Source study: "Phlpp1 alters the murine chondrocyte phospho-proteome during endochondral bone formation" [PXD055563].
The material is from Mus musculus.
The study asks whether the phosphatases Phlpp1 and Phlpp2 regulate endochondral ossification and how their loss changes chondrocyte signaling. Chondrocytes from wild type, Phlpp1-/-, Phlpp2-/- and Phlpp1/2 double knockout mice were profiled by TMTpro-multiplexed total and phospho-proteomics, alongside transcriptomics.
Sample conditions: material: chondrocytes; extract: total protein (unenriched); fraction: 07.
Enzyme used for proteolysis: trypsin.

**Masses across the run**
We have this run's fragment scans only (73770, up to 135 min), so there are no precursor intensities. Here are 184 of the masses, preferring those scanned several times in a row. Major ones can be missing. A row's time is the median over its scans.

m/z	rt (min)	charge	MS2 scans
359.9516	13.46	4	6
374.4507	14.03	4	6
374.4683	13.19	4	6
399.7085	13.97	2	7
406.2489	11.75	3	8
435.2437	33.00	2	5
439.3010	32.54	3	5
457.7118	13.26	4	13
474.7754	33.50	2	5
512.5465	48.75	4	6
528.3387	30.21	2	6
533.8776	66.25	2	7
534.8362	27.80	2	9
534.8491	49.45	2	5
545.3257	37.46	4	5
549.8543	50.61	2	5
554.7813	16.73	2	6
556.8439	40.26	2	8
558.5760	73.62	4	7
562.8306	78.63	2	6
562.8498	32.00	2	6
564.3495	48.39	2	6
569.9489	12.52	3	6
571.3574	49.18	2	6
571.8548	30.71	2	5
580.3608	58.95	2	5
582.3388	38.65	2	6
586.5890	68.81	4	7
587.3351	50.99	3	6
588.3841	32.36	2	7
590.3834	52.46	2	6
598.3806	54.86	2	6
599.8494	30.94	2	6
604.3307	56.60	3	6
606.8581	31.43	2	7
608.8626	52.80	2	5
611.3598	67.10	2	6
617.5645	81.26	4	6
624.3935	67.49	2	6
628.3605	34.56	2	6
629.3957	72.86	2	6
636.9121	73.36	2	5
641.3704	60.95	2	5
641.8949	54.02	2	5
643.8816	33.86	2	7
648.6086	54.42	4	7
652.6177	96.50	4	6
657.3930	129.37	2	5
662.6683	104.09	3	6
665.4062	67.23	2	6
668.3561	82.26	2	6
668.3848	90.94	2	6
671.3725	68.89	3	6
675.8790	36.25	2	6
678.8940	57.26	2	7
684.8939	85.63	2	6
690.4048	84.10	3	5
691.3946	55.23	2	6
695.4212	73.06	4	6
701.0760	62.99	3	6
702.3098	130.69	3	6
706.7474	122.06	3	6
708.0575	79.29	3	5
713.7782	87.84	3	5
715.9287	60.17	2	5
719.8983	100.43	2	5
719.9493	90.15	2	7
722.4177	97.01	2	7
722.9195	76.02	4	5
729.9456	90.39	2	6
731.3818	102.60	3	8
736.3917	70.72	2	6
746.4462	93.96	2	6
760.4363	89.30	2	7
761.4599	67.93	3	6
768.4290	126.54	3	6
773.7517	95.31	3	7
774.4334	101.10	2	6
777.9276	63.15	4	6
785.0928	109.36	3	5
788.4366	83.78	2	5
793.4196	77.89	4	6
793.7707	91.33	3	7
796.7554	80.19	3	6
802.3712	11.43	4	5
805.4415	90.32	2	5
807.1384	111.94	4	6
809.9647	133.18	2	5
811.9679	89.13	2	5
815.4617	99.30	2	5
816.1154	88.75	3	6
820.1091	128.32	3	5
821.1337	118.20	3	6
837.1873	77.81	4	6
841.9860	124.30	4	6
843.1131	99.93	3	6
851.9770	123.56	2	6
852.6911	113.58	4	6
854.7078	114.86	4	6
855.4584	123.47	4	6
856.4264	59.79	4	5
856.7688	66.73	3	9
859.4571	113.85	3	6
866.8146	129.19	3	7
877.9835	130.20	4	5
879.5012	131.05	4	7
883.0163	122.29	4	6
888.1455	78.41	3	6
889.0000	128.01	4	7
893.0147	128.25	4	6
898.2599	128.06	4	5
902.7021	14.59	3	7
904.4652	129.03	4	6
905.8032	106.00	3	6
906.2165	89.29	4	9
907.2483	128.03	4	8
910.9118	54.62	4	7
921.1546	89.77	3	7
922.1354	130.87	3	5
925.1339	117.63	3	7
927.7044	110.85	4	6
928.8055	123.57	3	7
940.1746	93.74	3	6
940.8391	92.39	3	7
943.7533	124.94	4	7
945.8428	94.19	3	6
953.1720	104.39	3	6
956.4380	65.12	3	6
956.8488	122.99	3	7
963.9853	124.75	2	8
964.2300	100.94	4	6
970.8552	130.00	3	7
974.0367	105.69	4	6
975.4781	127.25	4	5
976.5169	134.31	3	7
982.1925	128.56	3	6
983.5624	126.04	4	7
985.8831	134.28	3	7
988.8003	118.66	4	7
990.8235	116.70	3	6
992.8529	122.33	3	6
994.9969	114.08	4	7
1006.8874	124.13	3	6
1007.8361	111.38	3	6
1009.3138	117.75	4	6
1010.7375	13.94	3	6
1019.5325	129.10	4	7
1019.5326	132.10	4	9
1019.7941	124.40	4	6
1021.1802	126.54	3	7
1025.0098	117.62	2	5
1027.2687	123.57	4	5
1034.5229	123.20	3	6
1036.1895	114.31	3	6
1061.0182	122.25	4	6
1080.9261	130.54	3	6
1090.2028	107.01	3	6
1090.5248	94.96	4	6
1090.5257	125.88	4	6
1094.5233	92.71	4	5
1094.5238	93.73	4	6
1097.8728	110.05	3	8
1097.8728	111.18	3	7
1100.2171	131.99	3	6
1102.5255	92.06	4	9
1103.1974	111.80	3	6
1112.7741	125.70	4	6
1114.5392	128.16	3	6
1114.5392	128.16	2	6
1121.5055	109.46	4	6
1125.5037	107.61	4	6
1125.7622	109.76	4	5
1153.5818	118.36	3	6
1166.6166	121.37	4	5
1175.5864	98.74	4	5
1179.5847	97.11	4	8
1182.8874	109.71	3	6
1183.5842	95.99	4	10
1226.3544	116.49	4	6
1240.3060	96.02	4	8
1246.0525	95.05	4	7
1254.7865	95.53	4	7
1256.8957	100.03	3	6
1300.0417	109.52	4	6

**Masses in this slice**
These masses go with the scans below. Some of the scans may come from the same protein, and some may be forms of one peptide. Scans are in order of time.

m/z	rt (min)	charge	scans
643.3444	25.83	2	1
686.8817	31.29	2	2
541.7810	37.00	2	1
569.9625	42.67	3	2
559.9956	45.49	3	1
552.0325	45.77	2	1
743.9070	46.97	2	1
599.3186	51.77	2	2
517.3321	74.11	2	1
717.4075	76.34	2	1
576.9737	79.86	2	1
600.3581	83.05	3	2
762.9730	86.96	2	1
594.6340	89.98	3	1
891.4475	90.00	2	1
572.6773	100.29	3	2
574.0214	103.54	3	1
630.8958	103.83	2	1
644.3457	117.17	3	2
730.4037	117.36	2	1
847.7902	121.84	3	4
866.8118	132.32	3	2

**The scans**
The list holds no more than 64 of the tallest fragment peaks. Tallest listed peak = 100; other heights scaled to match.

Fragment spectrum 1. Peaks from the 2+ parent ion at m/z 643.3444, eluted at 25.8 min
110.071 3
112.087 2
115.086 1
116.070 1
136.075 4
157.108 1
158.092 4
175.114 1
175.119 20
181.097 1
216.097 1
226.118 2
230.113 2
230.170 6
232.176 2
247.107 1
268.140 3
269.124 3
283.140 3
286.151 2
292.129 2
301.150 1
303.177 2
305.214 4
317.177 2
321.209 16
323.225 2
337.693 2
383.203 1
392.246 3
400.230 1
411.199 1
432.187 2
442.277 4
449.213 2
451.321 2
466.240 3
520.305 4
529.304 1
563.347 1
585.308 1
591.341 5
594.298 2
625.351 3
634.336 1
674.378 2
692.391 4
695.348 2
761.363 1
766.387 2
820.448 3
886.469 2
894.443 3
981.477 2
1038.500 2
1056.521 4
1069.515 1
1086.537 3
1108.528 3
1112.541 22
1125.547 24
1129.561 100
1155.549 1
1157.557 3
Peaks accounted for: 175.119 (y(1)+) | 303.177 (y(2)+) | 466.240 (y(3)+) | 594.298 (y(4)+) | 695.348 (y(5)+) | 766.387 (y(6)+) | 894.443 (y(7)+) | 392.246 (b(1)+) | 520.305 (b(2)+) | 591.341 (b(3)+) | 692.391 (b(4)+) | 820.448 (b(5)+) | 157.108 (y(1)-H2O+) | 158.092 (y(1)-NH3+) | 286.151 (y(2)-NH3+) | 449.213 (y(3)-NH3+) | 674.378 (b(4)-H2O+) | 563.347 (a(3)+) | 634.336 (prec-H2O++) | 283.140 (QAT-H2O internal) | 301.150 (QAT internal) | 112.087 (Imm-R-NH3) | 136.075 (Imm-Y) | 305.214 (cleaved tag)
Match: [TMTpro]-SQATQYQR, probability 0.99
Protein: Apoptotic protease-activating factor 1 (Apaf1, O88879)

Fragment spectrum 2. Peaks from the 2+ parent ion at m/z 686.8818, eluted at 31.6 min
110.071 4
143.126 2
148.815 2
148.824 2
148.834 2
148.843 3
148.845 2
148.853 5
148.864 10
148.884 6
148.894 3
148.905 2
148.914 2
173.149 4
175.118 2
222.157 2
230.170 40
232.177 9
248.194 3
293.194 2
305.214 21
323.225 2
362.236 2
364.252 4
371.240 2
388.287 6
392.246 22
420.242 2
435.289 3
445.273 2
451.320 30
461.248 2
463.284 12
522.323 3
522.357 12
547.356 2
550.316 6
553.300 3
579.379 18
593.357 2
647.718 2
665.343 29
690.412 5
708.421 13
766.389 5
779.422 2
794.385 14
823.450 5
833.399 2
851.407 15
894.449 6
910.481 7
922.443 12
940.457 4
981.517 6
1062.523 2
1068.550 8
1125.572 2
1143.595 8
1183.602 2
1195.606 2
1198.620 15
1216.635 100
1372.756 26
Peaks accounted for: 451.320 (y(1)+) | 522.357 (y(2)+) | 579.379 (y(3)+) | 708.421 (y(4)+) | 823.450 (y(5)+) | 910.481 (y(6)+) | 981.517 (y(7)+) | 392.246 (b(1)+) | 463.284 (b(2)+) | 550.316 (b(3)+) | 665.343 (b(4)+) | 794.385 (b(5)+) | 851.407 (b(6)+) | 922.443 (b(7)+) | 690.412 (y(4)-H2O+) | 445.273 (b(2)-H2O+) | 833.399 (b(6)-H2O+) | 364.252 (a(1)+) | 435.289 (a(2)+) | 522.323 (a(3)+) | 766.389 (a(5)+) | 894.449 (a(7)+) | 1372.756 (prec+) | 305.214 (cleaved tag)
Match: [TMTpro]-SASDEGAK[TMTpro], probability 0.99
Protein: Sialidase-1 (Neu1, O35657)

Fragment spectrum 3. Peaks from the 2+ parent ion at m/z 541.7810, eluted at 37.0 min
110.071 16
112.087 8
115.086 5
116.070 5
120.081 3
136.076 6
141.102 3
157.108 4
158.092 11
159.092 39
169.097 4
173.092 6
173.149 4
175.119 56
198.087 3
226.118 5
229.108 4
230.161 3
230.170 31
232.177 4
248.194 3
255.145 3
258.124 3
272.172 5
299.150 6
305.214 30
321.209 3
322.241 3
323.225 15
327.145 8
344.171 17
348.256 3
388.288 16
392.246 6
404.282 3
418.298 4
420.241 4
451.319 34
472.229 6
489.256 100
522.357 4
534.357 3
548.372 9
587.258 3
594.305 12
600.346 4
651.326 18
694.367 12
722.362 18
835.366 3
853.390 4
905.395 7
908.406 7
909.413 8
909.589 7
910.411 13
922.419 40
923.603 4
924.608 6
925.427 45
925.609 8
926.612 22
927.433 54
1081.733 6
Peaks accounted for: 175.119 (y(1)+) | 489.256 (y(4)+) | 392.246 (b(1)+) | 594.305 (b(3)+) | 651.326 (b(4)+) | 722.362 (b(5)+) | 157.108 (y(1)-H2O+) | 158.092 (y(1)-NH3+) | 344.171 (y(2)-NH3+) | 472.229 (y(4)-NH3+) | 587.258 (y(5)-NH3+) | 694.367 (a(5)+) | 112.087 (Imm-R-NH3) | 159.092 (Imm-W) | 305.214 (cleaved tag)
Match: [TMTpro]-SSDGAWR, probability 0.98
Protein: Protein misato homolog 1 (Msto1, Q2YDW2)

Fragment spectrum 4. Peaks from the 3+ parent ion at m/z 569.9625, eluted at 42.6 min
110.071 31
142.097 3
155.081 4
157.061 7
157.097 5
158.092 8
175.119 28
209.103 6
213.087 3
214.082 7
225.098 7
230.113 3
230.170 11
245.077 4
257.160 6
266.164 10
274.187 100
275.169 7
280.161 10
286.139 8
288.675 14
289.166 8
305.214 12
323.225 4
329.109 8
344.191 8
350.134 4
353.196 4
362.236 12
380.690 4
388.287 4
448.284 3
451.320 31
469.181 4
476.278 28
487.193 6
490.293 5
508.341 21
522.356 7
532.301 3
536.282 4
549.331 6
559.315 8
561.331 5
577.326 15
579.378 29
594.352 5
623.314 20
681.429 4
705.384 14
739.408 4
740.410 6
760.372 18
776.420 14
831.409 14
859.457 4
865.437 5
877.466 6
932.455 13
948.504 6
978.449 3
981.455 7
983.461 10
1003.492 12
Peaks accounted for: 175.119 (y(1)+) | 274.187 (y(2)+) | 536.282 (y(4)+) | 623.314 (y(5)+) | 760.372 (y(6)+) | 380.690 (y(6)++) | 831.409 (y(7)+) | 932.455 (y(8)+) | 1003.492 (y(9)+) | 362.236 (b(1)+) | 476.278 (b(2)+) | 577.326 (b(3)+) | 705.384 (b(4)+) | 776.420 (b(5)+) | 877.466 (b(6)+) | 948.504 (b(7)+) | 158.092 (y(1)-NH3+) | 257.160 (y(2)-NH3+) | 559.315 (b(3)-H2O+) | 859.457 (b(6)-H2O+) | 448.284 (a(2)+) | 549.331 (a(3)+) | 209.103 (AH internal) | 225.098 (HS internal) | 230.113 (TQ internal) | 350.134 (SFD internal) | 487.193 (HSFD internal) | 110.071 (Imm-H) | 305.214 (cleaved tag)
Match: [TMTpro]-GNTQATAHSFDVR, probability 0.99
Protein: Protein odr-4 homolog (Odr4, Q4PJX1)

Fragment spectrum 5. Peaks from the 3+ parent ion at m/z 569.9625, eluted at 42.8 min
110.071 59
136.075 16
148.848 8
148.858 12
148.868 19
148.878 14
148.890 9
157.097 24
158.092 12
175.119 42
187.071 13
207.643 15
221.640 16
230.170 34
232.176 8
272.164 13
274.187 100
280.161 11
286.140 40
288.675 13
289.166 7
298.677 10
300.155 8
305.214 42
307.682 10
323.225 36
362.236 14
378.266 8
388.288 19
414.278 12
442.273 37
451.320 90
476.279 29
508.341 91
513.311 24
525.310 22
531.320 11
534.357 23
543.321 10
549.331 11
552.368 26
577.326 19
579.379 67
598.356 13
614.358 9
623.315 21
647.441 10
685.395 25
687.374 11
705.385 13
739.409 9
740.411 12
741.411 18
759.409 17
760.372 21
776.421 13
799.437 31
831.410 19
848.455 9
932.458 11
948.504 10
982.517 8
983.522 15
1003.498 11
The same precursor as scan 4 and at about the same time. Shared peaks include scan 4's b(7)+, y(1)+, y(2)+, y(5)+, y(6)+, y(7)+, y(8)+ and y(9)+.
Peaks accounted for: 175.119 (y(1)+) | 274.187 (y(2)+) | 623.315 (y(5)+) | 760.372 (y(6)+) | 831.410 (y(7)+) | 932.458 (y(8)+) | 1003.498 (y(9)+) | 362.236 (b(1)+) | 476.279 (b(2)+) | 577.326 (b(3)+) | 705.385 (b(4)+) | 776.421 (b(5)+) | 948.504 (b(7)+) | 158.092 (y(1)-NH3+) | 687.374 (b(4)-H2O+) | 549.331 (a(3)+) | 110.071 (Imm-H) | 305.214 (cleaved tag)
Match: [TMTpro]-GNTQATAHSFDVR, probability 0.99
Protein: Protein odr-4 homolog (Odr4, Q4PJX1)

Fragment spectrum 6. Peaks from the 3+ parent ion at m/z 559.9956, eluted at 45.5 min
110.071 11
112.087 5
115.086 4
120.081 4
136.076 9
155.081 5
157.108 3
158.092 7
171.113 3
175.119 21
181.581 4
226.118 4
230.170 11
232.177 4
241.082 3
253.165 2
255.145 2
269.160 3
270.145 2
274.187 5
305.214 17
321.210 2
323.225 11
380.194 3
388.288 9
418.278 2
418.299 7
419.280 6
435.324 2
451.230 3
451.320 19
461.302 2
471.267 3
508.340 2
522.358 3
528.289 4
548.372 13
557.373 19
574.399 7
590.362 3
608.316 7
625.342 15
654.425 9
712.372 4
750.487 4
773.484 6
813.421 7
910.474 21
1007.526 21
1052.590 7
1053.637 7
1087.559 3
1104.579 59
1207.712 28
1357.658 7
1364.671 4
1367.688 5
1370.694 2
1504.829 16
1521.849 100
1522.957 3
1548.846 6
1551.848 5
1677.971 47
Peaks accounted for: 175.119 (y(1)+) | 471.267 (y(4)+) | 528.289 (y(5)+) | 625.342 (y(6)+) | 712.372 (y(7)+) | 813.421 (y(8)+) | 910.474 (y(9)+) | 1007.526 (y(10)+) | 1104.579 (y(11)+) | 418.299 (b(1)+) | 574.399 (b(2)+) | 1053.637 (b(7)+) | 1207.712 (b(9)+) | 157.108 (y(1)-H2O+) | 158.092 (y(1)-NH3+) | 608.316 (y(6)-NH3+) | 1087.559 (y(11)-NH3+) | 557.373 (b(2)-NH3+) | 654.425 (b(3)-NH3+) | 750.487 (b(4)-H2O+) | 1677.971 (prec+) | 380.194 (PGPQ internal) | 451.230 (PGPQA internal) | 112.087 (Imm-R-NH3) | 305.214 (cleaved tag)
Match: [TMTpro]-LRPPPTSPGPQAR, probability 0.99
Protein: TSC22 domain family protein 4 (Tsc22d4, Q9EQN3)

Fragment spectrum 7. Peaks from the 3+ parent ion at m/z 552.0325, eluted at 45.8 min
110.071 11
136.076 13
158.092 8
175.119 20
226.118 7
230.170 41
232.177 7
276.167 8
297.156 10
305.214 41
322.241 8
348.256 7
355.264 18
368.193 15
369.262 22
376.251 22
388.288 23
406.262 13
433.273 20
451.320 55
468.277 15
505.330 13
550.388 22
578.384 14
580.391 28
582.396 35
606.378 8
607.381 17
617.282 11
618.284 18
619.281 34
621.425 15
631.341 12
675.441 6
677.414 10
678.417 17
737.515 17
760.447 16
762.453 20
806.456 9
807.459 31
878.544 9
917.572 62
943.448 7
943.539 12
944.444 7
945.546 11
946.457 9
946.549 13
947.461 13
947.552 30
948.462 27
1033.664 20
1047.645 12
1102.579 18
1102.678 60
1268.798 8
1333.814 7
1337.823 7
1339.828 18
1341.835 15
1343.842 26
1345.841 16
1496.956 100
Peaks accounted for: 451.320 (y(1)+) | 550.388 (y(2)+) | 621.425 (y(3)+) | 917.572 (y(6)+) | 737.515 (b(1)+) | 369.262 (b(1)++) | 1033.664 (b(4)+) | 305.214 (cleaved tag)
Match: [TMTpro]-K[TMTpro]PAQAVK[TMTpro], probability 0.85
Protein: Protein transport protein Sec16A (Sec16a, E9QAT4)

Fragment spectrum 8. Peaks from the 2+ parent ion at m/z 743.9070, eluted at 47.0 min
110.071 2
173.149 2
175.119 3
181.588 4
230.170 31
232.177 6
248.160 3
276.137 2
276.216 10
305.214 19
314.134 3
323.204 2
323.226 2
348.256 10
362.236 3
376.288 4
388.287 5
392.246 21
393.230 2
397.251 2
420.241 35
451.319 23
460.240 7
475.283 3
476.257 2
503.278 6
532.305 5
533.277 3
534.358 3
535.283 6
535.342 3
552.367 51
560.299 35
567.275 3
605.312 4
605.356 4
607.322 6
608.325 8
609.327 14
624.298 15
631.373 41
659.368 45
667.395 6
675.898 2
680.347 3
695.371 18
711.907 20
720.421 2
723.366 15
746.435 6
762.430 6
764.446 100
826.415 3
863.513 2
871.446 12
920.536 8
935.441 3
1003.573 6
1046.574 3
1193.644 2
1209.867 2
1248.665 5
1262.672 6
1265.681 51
Peaks accounted for: 451.319 (y(1)+) | 552.367 (y(2)+) | 667.395 (y(3)+) | 764.446 (y(4)+) | 863.513 (y(5)+) | 920.536 (y(6)+) | 420.241 (b(1)+) | 567.275 (b(2)+) | 624.298 (b(3)+) | 723.366 (b(4)+) | 935.441 (b(6)+) | 534.358 (y(2)-H2O+) | 535.342 (y(2)-NH3+) | 746.435 (y(4)-H2O+) | 1003.573 (y(7)-CH4SO+) | 503.278 (b(2)-CH4SO+) | 560.299 (b(3)-CH4SO+) | 659.368 (b(4)-CH4SO+) | 871.446 (b(6)-CH4SO+) | 392.246 (a(1)+) | 695.371 (a(4)+) | 711.907 (prec-CH4SO++) | 314.134 (PDT internal) | 305.214 (cleaved tag)
Match: [TMTpro]-DM[Oxidation]GVPDTK[TMTpro], probability 0.99
Protein: Monocarboxylate transporter 4 (Slc16a3, P57787)

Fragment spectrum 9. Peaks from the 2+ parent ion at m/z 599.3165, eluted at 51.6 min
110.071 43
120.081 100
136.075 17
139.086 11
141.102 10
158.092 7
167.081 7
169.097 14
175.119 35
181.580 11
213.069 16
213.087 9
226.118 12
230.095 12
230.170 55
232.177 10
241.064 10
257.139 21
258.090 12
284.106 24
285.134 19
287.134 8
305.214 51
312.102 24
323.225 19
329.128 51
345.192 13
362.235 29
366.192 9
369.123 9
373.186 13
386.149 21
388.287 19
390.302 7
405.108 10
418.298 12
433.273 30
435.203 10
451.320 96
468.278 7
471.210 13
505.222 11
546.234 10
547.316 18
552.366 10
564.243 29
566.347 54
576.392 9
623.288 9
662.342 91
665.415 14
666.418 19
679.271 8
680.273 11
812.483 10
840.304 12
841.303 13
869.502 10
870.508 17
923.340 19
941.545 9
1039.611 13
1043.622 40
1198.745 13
Peaks accounted for: 451.320 (y(1)+) | 566.347 (y(2)+) | 665.415 (y(3)+) | 812.483 (y(4)+) | 869.502 (y(5)+) | 258.090 (b(2)+) | 329.128 (b(3)+) | 386.149 (b(4)+) | 230.095 (a(2)+) | 226.118 (PAG internal) | 373.186 (PAGF internal) | 120.081 (Imm-F) | 305.214 (cleaved tag)
Match: C[Carbamidomethyl]PAGFVDK[TMTpro], probability 0.99
Protein: Protein delta homolog 1 (Dlk1, Q09163)

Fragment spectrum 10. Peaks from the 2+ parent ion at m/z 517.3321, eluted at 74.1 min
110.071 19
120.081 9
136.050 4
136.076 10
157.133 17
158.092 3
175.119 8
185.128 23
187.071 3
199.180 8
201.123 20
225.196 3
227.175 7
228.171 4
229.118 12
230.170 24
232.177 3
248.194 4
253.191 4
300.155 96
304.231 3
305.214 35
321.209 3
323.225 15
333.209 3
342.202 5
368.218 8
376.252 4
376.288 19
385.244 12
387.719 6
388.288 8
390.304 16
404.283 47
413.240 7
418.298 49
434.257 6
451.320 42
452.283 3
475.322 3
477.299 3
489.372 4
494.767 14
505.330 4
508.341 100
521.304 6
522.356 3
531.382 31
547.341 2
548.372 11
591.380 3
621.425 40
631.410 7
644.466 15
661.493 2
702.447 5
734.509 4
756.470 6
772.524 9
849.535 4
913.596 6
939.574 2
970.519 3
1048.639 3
Peaks accounted for: no ion series assigned
Match: no reliable match

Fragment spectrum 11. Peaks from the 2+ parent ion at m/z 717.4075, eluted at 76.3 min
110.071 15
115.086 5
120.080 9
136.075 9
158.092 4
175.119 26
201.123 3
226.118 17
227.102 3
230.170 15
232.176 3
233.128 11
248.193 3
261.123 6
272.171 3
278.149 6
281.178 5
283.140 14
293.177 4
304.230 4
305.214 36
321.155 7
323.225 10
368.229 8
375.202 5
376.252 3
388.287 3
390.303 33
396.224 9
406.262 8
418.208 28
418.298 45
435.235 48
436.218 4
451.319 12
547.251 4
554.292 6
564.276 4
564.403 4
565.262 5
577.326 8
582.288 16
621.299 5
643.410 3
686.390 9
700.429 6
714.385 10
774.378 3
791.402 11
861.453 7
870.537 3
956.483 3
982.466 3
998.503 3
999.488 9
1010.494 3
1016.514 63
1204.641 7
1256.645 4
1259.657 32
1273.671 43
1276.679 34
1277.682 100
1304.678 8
Peaks accounted for: 175.119 (y(1)+) | 435.235 (y(3)+) | 564.276 (y(4)+) | 621.299 (y(5)+) | 791.402 (y(7)+) | 1016.514 (y(9)+) | 418.298 (b(1)+) | 643.410 (b(3)+) | 700.429 (b(4)+) | 870.537 (b(6)+) | 158.092 (y(1)-NH3+) | 321.155 (y(2)-NH3+) | 418.208 (y(3)-NH3+) | 547.251 (y(4)-NH3+) | 774.378 (y(7)-NH3+) | 998.503 (y(9)-H2O+) | 999.488 (y(9)-NH3+) | 390.303 (a(1)+) | 283.140 (PQG internal) | 396.224 (PQGL internal) | 582.288 (PQGLGE internal) | 136.075 (Imm-Y) | 305.214 (cleaved tag)
Match: [TMTpro]-LPQGLGEPYR, probability 0.99
Protein: TSC22 domain family protein 4 (Tsc22d4, Q9EQN3)

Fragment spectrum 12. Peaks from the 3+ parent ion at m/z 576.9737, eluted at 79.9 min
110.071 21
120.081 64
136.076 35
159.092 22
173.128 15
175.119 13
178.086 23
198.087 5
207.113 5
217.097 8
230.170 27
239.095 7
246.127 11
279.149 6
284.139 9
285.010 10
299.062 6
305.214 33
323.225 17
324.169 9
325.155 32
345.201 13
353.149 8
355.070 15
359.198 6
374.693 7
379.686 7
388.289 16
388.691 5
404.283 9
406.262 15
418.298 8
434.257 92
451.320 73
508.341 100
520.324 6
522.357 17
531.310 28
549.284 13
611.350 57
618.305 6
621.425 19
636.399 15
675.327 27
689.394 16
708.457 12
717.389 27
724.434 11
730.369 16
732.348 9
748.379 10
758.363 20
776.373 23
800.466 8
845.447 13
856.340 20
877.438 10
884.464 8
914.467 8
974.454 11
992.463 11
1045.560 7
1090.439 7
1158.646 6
Peaks accounted for: 451.320 (y(1)+) | 611.350 (y(2)+) | 724.434 (y(3)+) | 884.464 (y(4)+) | 434.257 (b(1)+) | 531.310 (b(2)+) | 717.389 (b(3)+) | 845.447 (b(4)+) | 406.262 (a(1)+) | 689.394 (a(3)+) | 159.092 (Imm-W) | 305.214 (cleaved tag)
Match: [TMTpro]-EPWQC[Carbamidomethyl]IC[Carbamidomethyl]K[TMTpro], probability 0.99
Protein: Protein delta homolog 1 (Dlk1, Q09163)

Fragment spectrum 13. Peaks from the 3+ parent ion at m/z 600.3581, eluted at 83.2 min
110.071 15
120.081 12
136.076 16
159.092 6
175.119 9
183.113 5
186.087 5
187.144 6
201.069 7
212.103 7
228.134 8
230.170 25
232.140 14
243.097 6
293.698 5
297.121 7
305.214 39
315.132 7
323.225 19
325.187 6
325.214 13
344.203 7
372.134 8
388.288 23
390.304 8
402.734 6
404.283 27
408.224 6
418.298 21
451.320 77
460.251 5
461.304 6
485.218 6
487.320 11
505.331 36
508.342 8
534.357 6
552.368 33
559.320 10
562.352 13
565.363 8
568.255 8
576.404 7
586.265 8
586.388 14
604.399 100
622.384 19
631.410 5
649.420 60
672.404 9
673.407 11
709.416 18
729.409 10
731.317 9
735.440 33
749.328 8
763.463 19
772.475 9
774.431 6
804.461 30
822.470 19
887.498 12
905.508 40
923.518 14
Peaks accounted for: 451.320 (y(1)+) | 552.368 (y(2)+) | 649.420 (y(3)+) | 325.214 (y(3)++) | 763.463 (y(4)+) | 404.283 (b(1)+) | 505.331 (b(2)+) | 604.399 (b(3)+) | 735.440 (b(4)+) | 822.470 (b(5)+) | 923.518 (b(6)+) | 534.357 (y(2)-H2O+) | 631.410 (y(3)-H2O+) | 487.320 (b(2)-H2O+) | 586.388 (b(3)-H2O+) | 804.461 (b(5)-H2O+) | 905.508 (b(6)-H2O+) | 576.404 (a(3)+) | 212.103 (NP internal) | 228.134 (IN internal) | 325.187 (INP internal) | 305.214 (cleaved tag)
Match: [TMTpro]-VTVMSTINPTK[TMTpro], probability 0.99
Protein: Serine/threonine-protein kinase PRP4 homolog (Prp4k, Q61136)

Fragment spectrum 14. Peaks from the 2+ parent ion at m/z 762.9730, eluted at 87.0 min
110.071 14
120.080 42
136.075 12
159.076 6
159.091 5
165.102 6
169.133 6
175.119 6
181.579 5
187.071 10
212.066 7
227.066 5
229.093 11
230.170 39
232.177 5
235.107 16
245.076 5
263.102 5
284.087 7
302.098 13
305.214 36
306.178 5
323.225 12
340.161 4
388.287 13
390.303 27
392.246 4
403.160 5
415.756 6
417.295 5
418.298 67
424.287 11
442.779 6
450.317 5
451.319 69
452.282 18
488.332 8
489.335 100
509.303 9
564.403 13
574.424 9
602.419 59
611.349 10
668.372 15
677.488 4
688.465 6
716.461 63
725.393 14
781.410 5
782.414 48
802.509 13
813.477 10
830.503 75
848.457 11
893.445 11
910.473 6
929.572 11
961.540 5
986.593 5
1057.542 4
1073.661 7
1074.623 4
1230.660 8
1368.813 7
Peaks accounted for: 451.319 (y(1)+) | 564.403 (y(2)+) | 677.488 (y(3)+) | 1073.661 (y(8)+) | 452.282 (b(1)+) | 509.303 (b(2)+) | 848.457 (b(6)+) | 961.540 (b(7)+) | 1074.623 (b(8)+) | 424.287 (a(1)+) | 120.080 (Imm-F) | 305.214 (cleaved tag)
Match: [TMTpro]-FGPGGQLLK[TMTpro], probability 0.99
Protein: Protein transport protein Sec16A (Sec16a, E9QAT4)

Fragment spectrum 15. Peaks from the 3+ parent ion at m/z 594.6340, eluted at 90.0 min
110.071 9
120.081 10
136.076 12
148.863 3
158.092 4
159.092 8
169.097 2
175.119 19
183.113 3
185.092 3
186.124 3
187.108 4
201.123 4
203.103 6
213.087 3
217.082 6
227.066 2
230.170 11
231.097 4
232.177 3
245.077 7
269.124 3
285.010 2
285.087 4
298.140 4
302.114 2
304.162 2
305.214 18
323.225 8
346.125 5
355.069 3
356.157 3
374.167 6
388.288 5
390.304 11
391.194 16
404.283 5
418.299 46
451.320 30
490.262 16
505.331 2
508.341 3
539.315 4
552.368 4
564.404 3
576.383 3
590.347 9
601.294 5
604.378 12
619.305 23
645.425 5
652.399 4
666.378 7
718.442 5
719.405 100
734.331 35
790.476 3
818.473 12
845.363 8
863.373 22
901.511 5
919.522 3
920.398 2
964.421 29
Peaks accounted for: 175.119 (y(1)+) | 304.162 (y(2)+) | 391.194 (y(3)+) | 490.262 (y(4)+) | 619.305 (y(5)+) | 734.331 (y(6)+) | 863.373 (y(7)+) | 964.421 (y(8)+) | 418.299 (b(1)+) | 604.378 (b(2)+) | 719.405 (b(3)+) | 818.473 (b(4)+) | 919.522 (b(5)+) | 158.092 (y(1)-NH3+) | 374.167 (y(3)-NH3+) | 601.294 (y(5)-H2O+) | 845.363 (y(7)-H2O+) | 901.511 (b(5)-H2O+) | 390.304 (a(1)+) | 576.383 (a(2)+) | 790.476 (a(4)+) | 169.097 (VS-H2O internal) | 183.113 (VT-H2O internal) | 187.108 (VS internal) | 201.123 (VT internal) | 203.103 (TE-CO internal) | 213.087 (TE-H2O internal) | 217.082 (SE internal) | 227.066 (ED-H2O internal) | 231.097 (TE internal) | 245.077 (ED internal) | 302.114 (WD internal) | 346.125 (TED internal) | 159.092 (Imm-W) | 305.214 (cleaved tag)
Match: [TMTpro]-LWDVTEDEVSER, probability 0.99
Protein: Protein odr-4 homolog (Odr4, Q4PJX1)

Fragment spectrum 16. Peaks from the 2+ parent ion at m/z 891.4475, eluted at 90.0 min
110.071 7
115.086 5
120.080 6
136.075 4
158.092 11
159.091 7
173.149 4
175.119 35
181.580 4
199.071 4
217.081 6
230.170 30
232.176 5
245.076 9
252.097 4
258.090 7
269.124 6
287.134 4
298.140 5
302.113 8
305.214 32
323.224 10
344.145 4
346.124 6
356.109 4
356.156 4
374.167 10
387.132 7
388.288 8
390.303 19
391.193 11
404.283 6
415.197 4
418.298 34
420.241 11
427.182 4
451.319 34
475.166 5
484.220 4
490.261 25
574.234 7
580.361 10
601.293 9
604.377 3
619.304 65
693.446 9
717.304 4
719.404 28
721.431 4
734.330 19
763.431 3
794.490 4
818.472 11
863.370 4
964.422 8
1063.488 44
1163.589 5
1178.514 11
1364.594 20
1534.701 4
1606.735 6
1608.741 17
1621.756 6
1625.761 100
Same neutral mass as scan 15, at another charge and at about the same time. Shared peaks include that scan's b(4)+, y(1)+, y(3)+, y(4)+, y(5)+, y(6)+, y(7)+ and y(8)+.
Peaks accounted for: 175.119 (y(1)+) | 391.193 (y(3)+) | 490.261 (y(4)+) | 619.304 (y(5)+) | 734.330 (y(6)+) | 863.370 (y(7)+) | 964.422 (y(8)+) | 1063.488 (y(9)+) | 1178.514 (y(10)+) | 1364.594 (y(11)+) | 418.298 (b(1)+) | 604.377 (b(2)+) | 719.404 (b(3)+) | 818.472 (b(4)+) | 1163.589 (b(7)+) | 158.092 (y(1)-NH3+) | 287.134 (y(2)-NH3+) | 374.167 (y(3)-NH3+) | 601.293 (y(5)-H2O+) | 717.304 (y(6)-NH3+) | 390.303 (a(1)+) | 199.071 (SE-H2O internal) | 217.081 (SE internal) | 245.076 (ED internal) | 302.113 (WD internal) | 344.145 (DEV internal) | 346.124 (TED internal) | 475.166 (TEDE internal) | 159.091 (Imm-W) | 305.214 (cleaved tag)
Match: [TMTpro]-LWDVTEDEVSER, probability 0.99
Protein: Protein odr-4 homolog (Odr4, Q4PJX1)

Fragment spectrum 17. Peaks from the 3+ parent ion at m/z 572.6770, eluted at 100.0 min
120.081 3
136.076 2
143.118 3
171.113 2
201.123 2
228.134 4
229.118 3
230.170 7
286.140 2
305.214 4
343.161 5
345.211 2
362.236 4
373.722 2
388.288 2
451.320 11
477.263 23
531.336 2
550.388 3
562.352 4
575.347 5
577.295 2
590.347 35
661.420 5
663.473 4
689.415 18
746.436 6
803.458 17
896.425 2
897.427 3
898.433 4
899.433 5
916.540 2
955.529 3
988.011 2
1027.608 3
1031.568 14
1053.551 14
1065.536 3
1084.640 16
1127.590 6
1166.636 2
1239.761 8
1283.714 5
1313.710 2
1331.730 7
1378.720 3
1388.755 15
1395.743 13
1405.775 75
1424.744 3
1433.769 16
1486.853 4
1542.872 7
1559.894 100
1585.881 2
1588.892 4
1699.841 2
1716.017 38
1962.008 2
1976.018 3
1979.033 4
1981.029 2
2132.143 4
Peaks accounted for: 451.320 (y(1)+) | 550.388 (y(2)+) | 663.473 (y(3)+) | 1027.608 (y(7)+) | 1239.761 (y(9)+) | 362.236 (b(1)+) | 477.263 (b(2)+) | 590.347 (b(3)+) | 689.415 (b(4)+) | 746.436 (b(5)+) | 803.458 (b(6)+) | 916.540 (b(7)+) | 1053.551 (b(8)+) | 1166.636 (b(9)+) | 562.352 (a(3)+) | 661.420 (a(4)+) | 1716.017 (prec+) | 228.134 (GGL internal) | 305.214 (cleaved tag)
Match: [TMTpro]-GDLVGGLDIVK[TMTpro] with a sodium ion in place of a proton (+21.982 Da) (unlocalised), probability 0.90
Protein: Glutaredoxin-3 (Glrx3, Q9CQM9)

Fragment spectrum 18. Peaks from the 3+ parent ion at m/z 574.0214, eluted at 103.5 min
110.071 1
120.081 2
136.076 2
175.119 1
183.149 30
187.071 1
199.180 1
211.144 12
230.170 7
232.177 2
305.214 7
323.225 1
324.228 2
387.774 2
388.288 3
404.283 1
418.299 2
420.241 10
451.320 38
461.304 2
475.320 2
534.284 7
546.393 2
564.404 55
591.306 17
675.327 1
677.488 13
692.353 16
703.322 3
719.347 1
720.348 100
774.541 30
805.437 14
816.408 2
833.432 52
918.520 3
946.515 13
Peaks accounted for: 451.320 (y(1)+) | 564.404 (y(2)+) | 677.488 (y(3)+) | 774.541 (y(4)+) | 387.774 (y(4)++) | 420.241 (b(1)+) | 534.284 (b(2)+) | 591.306 (b(3)+) | 720.348 (b(4)+) | 833.432 (b(5)+) | 946.515 (b(6)+) | 546.393 (y(2)-H2O+) | 703.322 (b(4)-NH3+) | 816.408 (b(5)-NH3+) | 692.353 (a(4)+) | 805.437 (a(5)+) | 918.520 (a(6)+) | 183.149 (LP-CO internal) | 187.071 (GE internal) | 211.144 (LP internal) | 324.228 (LLP internal) | 305.214 (cleaved tag)
Match: [TMTpro]-DNGELLPILK[TMTpro], probability 0.99
Protein: Glutaredoxin-3 (Glrx3, Q9CQM9)

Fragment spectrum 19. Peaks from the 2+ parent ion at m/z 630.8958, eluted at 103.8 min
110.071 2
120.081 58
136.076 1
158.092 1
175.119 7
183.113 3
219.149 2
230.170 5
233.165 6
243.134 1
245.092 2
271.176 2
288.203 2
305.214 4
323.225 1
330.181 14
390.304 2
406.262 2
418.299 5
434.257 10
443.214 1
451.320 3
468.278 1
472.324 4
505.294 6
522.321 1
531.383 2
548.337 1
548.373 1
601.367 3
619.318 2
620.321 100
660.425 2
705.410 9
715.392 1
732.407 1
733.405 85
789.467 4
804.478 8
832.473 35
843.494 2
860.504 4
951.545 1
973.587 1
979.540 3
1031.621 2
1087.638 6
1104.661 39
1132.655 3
Peaks accounted for: 175.119 (y(1)+) | 288.203 (y(2)+) | 472.324 (y(4)+) | 601.367 (y(5)+) | 843.494 (y(7)+) | 418.299 (b(1)+) | 531.383 (b(2)+) | 660.425 (b(3)+) | 789.467 (b(4)+) | 860.504 (b(5)+) | 973.587 (b(6)+) | 158.092 (y(1)-NH3+) | 271.176 (y(2)-NH3+) | 390.304 (a(1)+) | 305.214 (cleaved tag)
Match: [TMTpro]-LLEEALLR, probability 0.45 or [TMTpro]-IIEEAIIR, probability 0.45
Protein: DNA-dependent protein kinase catalytic subunit (Prkdc, P97313) (or a close relative)

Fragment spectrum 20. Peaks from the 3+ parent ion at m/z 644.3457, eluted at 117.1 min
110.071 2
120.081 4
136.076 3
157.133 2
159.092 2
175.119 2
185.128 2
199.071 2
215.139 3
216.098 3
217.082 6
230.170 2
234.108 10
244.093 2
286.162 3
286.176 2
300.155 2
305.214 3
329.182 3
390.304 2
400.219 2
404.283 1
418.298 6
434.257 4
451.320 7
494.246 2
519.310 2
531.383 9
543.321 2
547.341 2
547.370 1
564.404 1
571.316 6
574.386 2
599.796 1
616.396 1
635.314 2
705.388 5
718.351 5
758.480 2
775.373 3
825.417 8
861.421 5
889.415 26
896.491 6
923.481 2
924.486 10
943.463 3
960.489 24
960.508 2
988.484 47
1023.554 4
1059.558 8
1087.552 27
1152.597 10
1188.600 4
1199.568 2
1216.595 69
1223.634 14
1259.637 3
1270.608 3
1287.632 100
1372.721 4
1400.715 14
Peaks accounted for: 234.108 (y(2)+) | 434.257 (b(1)+) | 571.316 (b(2)+) | 286.162 (b(2)++) | 718.351 (b(3)+) | 775.373 (b(4)+) | 889.415 (b(5)+) | 988.484 (b(6)+) | 1087.552 (b(7)+) | 1216.595 (b(8)+) | 1287.632 (b(9)+) | 1400.715 (b(10)+) | 216.098 (y(2)-H2O+) | 217.082 (y(2)-NH3+) | 329.182 (y(3)-H2O+) | 400.219 (y(4)-H2O+) | 825.417 (b(5)-CH4SO+) | 924.486 (b(6)-CH4SO+) | 1023.554 (b(7)-CH4SO+) | 1152.597 (b(8)-CH4SO+) | 1199.568 (b(8)-NH3+) | 599.796 (b(8)-H2O++) | 1223.634 (b(9)-CH4SO+) | 1270.608 (b(9)-NH3+) | 635.314 (b(9)-H2O++) | 543.321 (a(2)+) | 861.421 (a(5)+) | 960.489 (a(6)+) | 1059.558 (a(7)+) | 1188.600 (a(8)+) | 1259.637 (a(9)+) | 1372.721 (a(10)+) | 157.133 (AL-CO internal) | 185.128 (AL internal) | 215.139 (LT internal) | 286.176 (ALT internal) | 300.155 (VEA internal) | 110.071 (Imm-H) | 305.214 (cleaved tag)
Match: [TMTpro]-EHM[Oxidation]GNVVEALIALTN, probability 0.99
Protein: Huntingtin-interacting protein K (Hypk, Q9CR41)

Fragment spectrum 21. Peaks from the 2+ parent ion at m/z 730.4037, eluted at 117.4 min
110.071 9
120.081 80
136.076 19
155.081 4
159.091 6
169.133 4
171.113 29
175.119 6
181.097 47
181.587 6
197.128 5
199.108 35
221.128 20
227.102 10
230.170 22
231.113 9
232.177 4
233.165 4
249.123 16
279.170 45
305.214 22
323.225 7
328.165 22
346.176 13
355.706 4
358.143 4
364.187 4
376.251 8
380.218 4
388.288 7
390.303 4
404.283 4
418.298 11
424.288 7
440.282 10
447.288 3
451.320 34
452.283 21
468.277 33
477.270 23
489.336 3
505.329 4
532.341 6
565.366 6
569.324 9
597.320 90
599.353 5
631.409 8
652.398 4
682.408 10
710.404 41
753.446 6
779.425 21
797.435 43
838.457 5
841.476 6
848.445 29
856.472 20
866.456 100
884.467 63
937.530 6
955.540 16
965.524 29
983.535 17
Peaks accounted for: 279.170 (y(2)+) | 380.218 (y(3)+) | 477.270 (y(4)+) | 468.277 (b(1)+) | 597.320 (b(2)+) | 710.404 (b(3)+) | 797.435 (b(4)+) | 884.467 (b(5)+) | 983.535 (b(6)+) | 779.425 (b(4)-H2O+) | 866.456 (b(5)-H2O+) | 965.524 (b(6)-H2O+) | 440.282 (a(1)+) | 569.324 (a(2)+) | 682.408 (a(3)+) | 856.472 (a(5)+) | 955.540 (a(6)+) | 169.133 (VP-CO internal) | 171.113 (PT-CO internal) | 181.097 (PT-H2O internal) | 197.128 (VP internal) | 199.108 (PT internal) | 221.128 (TF-CO internal) | 231.113 (TF-H2O internal) | 249.123 (TF internal) | 328.165 (PTF-H2O internal) | 346.176 (PTF internal) | 120.081 (Imm-F) | 136.076 (Imm-Y) | 305.214 (cleaved tag)
Match: [TMTpro]-YEISSVPTFL, probability 0.99
Protein: Glutaredoxin-3 (Glrx3, Q9CQM9)

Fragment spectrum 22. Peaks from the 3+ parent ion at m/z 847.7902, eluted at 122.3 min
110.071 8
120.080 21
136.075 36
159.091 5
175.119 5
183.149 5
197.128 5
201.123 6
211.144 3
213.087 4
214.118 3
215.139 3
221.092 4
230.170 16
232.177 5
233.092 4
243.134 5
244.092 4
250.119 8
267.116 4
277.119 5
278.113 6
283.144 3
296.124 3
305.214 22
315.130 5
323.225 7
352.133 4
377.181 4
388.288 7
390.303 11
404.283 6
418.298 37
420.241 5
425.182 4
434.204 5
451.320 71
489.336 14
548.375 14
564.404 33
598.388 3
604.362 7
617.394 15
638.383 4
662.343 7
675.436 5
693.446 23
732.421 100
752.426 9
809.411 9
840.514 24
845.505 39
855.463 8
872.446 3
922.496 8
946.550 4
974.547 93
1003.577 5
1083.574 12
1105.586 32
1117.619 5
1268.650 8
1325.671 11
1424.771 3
Peaks accounted for: 451.320 (y(1)+) | 564.404 (y(2)+) | 693.446 (y(3)+) | 840.514 (y(4)+) | 1003.577 (y(5)+) | 1117.619 (y(6)+) | 418.298 (b(1)+) | 489.336 (b(2)+) | 617.394 (b(3)+) | 732.421 (b(4)+) | 845.505 (b(5)+) | 974.547 (b(6)+) | 1105.586 (b(7)+) | 1268.650 (b(8)+) | 1325.671 (b(9)+) | 675.436 (y(3)-H2O+) | 390.303 (a(1)+) | 946.550 (a(6)+) | 214.118 (VN internal) | 215.139 (LE-CO internal) | 221.092 (YG internal) | 243.134 (LE internal) | 244.092 (QD internal) | 250.119 (NY-CO internal) | 277.119 (FE internal) | 278.113 (NY internal) | 315.130 (AQD internal) | 352.133 (MYG internal) | 377.181 (VNY internal) | 425.182 (NYF internal) | 434.204 (YGVN internal) | 120.080 (Imm-F) | 136.075 (Imm-Y) | 305.214 (cleaved tag)
Match: [TMTpro]-IAQDLEMYGVNYFEIK[TMTpro], probability 0.99
Protein: Radixin (Rdx, P26043)

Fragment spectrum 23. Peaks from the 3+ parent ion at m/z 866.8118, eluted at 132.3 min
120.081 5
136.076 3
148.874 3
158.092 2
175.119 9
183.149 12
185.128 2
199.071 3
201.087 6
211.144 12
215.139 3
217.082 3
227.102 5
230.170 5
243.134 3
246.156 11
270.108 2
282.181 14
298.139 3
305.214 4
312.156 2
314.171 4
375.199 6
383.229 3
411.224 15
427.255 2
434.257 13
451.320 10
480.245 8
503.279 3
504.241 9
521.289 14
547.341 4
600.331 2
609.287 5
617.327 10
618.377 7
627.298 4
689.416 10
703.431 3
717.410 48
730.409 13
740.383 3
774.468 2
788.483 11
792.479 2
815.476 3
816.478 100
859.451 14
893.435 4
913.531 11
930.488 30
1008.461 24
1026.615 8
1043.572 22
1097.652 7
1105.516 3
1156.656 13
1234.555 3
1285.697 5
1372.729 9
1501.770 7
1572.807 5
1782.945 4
Peaks accounted for: 175.119 (y(1)+) | 246.156 (y(2)+) | 375.199 (y(3)+) | 504.241 (y(4)+) | 617.327 (y(5)+) | 730.409 (y(6)+) | 859.451 (y(7)+) | 930.488 (y(8)+) | 1043.572 (y(9)+) | 1156.656 (y(10)+) | 1285.697 (y(11)+) | 1372.729 (y(12)+) | 1501.770 (y(13)+) | 1572.807 (y(14)+) | 1782.945 (y(16)+) | 434.257 (b(1)+) | 521.289 (b(2)+) | 717.410 (b(4)+) | 816.478 (b(5)+) | 913.531 (b(6)+) | 1026.615 (b(7)+) | 1097.652 (b(8)+) | 158.092 (y(1)-NH3+) | 503.279 (b(2)-H2O+) | 600.331 (b(3)-H2O+) | 689.416 (a(4)+) | 788.483 (a(5)+) | 183.149 (PL-CO internal) | 185.128 (LA internal) | 199.071 (ES-H2O internal) | 201.087 (AE internal) | 211.144 (PL internal) | 215.139 (EL-CO internal) | 217.082 (ES internal) | 243.134 (EL internal) | 282.181 (PLA internal) | 314.171 (LAE internal) | 383.229 (SPVV internal) | 411.224 (PLAE internal) | 427.255 (ELLA internal) | 627.298 (PLAESE internal) | 305.214 (cleaved tag)
Match: [TMTpro]-ESPVVPLAESELLAEILEEAR, probability 0.99
Protein: Trans-1,2-dihydrobenzene-1,2-diol dehydrogenase (Dhdh, Q9DBB8)

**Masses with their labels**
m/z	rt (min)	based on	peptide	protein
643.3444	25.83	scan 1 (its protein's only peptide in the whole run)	[TMTpro]-SQATQYQR	Apaf1 (rests on one peptide)
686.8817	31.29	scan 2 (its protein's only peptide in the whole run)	[TMTpro]-SASDEGAK[TMTpro]	Neu1 (rests on one peptide)
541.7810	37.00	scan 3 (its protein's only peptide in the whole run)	[TMTpro]-SSDGAWR	Msto1 (rests on one peptide)
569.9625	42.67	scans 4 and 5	[TMTpro]-GNTQATAHSFDVR	Odr4
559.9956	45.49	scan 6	[TMTpro]-LRPPPTSPGPQAR	Tsc22d4
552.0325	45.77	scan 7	[TMTpro]-K[TMTpro]PAQAVK[TMTpro]	Sec16a
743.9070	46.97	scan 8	[TMTpro]-DM[Oxidation]GVPDTK[TMTpro]	Slc16a3
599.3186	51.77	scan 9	C[Carbamidomethyl]PAGFVDK[TMTpro]	Dlk1
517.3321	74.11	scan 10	unknown	-
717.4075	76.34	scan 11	[TMTpro]-LPQGLGEPYR	Tsc22d4
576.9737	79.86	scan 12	[TMTpro]-EPWQC[Carbamidomethyl]IC[Carbamidomethyl]K[TMTpro]	Dlk1
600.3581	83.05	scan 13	[TMTpro]-VTVMSTINPTK[TMTpro]	Prp4k
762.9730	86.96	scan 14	[TMTpro]-FGPGGQLLK[TMTpro]	Sec16a
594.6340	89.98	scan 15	[TMTpro]-LWDVTEDEVSER	Odr4
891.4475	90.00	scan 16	[TMTpro]-LWDVTEDEVSER	Odr4
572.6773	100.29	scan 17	[TMTpro]-GDLVGGLDIVK[TMTpro] + a sodium ion in place of a proton (+21.982 Da) (site open)	Glrx3
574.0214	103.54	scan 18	[TMTpro]-DNGELLPILK[TMTpro]	Glrx3
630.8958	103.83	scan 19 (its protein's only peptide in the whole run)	[TMTpro]-LLEEALLR (I or L uncertain)	Prkdc (or a close relative) (rests on one peptide)
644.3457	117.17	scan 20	[TMTpro]-EHM[Oxidation]GNVVEALIALTN	Hypk
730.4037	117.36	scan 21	[TMTpro]-YEISSVPTFL	Glrx3
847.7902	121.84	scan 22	[TMTpro]-IAQDLEMYGVNYFEIK[TMTpro]	Rdx
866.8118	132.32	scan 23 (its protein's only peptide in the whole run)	[TMTpro]-ESPVVPLAESELLAEILEEAR	Dhdh (rests on one peptide)

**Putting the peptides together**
- Scans 4, 5, 15 and 16: 2 peptides of Protein odr-4 homolog (Odr4, Q4PJX1). These scans cover residues 124-135 and 242-254 of its 447 residues.
- Scans 6 and 11: 2 peptides of TSC22 domain family protein 4 (Tsc22d4, Q9EQN3). These scans cover residues 77-86 and 152-164 of its 387 residues.
- Scans 7 and 14: 2 peptides of Protein transport protein Sec16A (Sec16a, E9QAT4). These scans cover residues 1469-1477 and 2110-2116 of its 2357 residues.
- Scans 9 and 12: 2 peptides of Protein delta homolog 1 (Dlk1, Q09163). These scans cover residues 70-77 and 198-205 of its 385 residues.
- Scans 17, 18 and 21: 3 peptides of Glutaredoxin-3 (Glrx3, Q9CQM9). These scans cover residues 82-91, 311-321 and 325-334 of its 337 residues.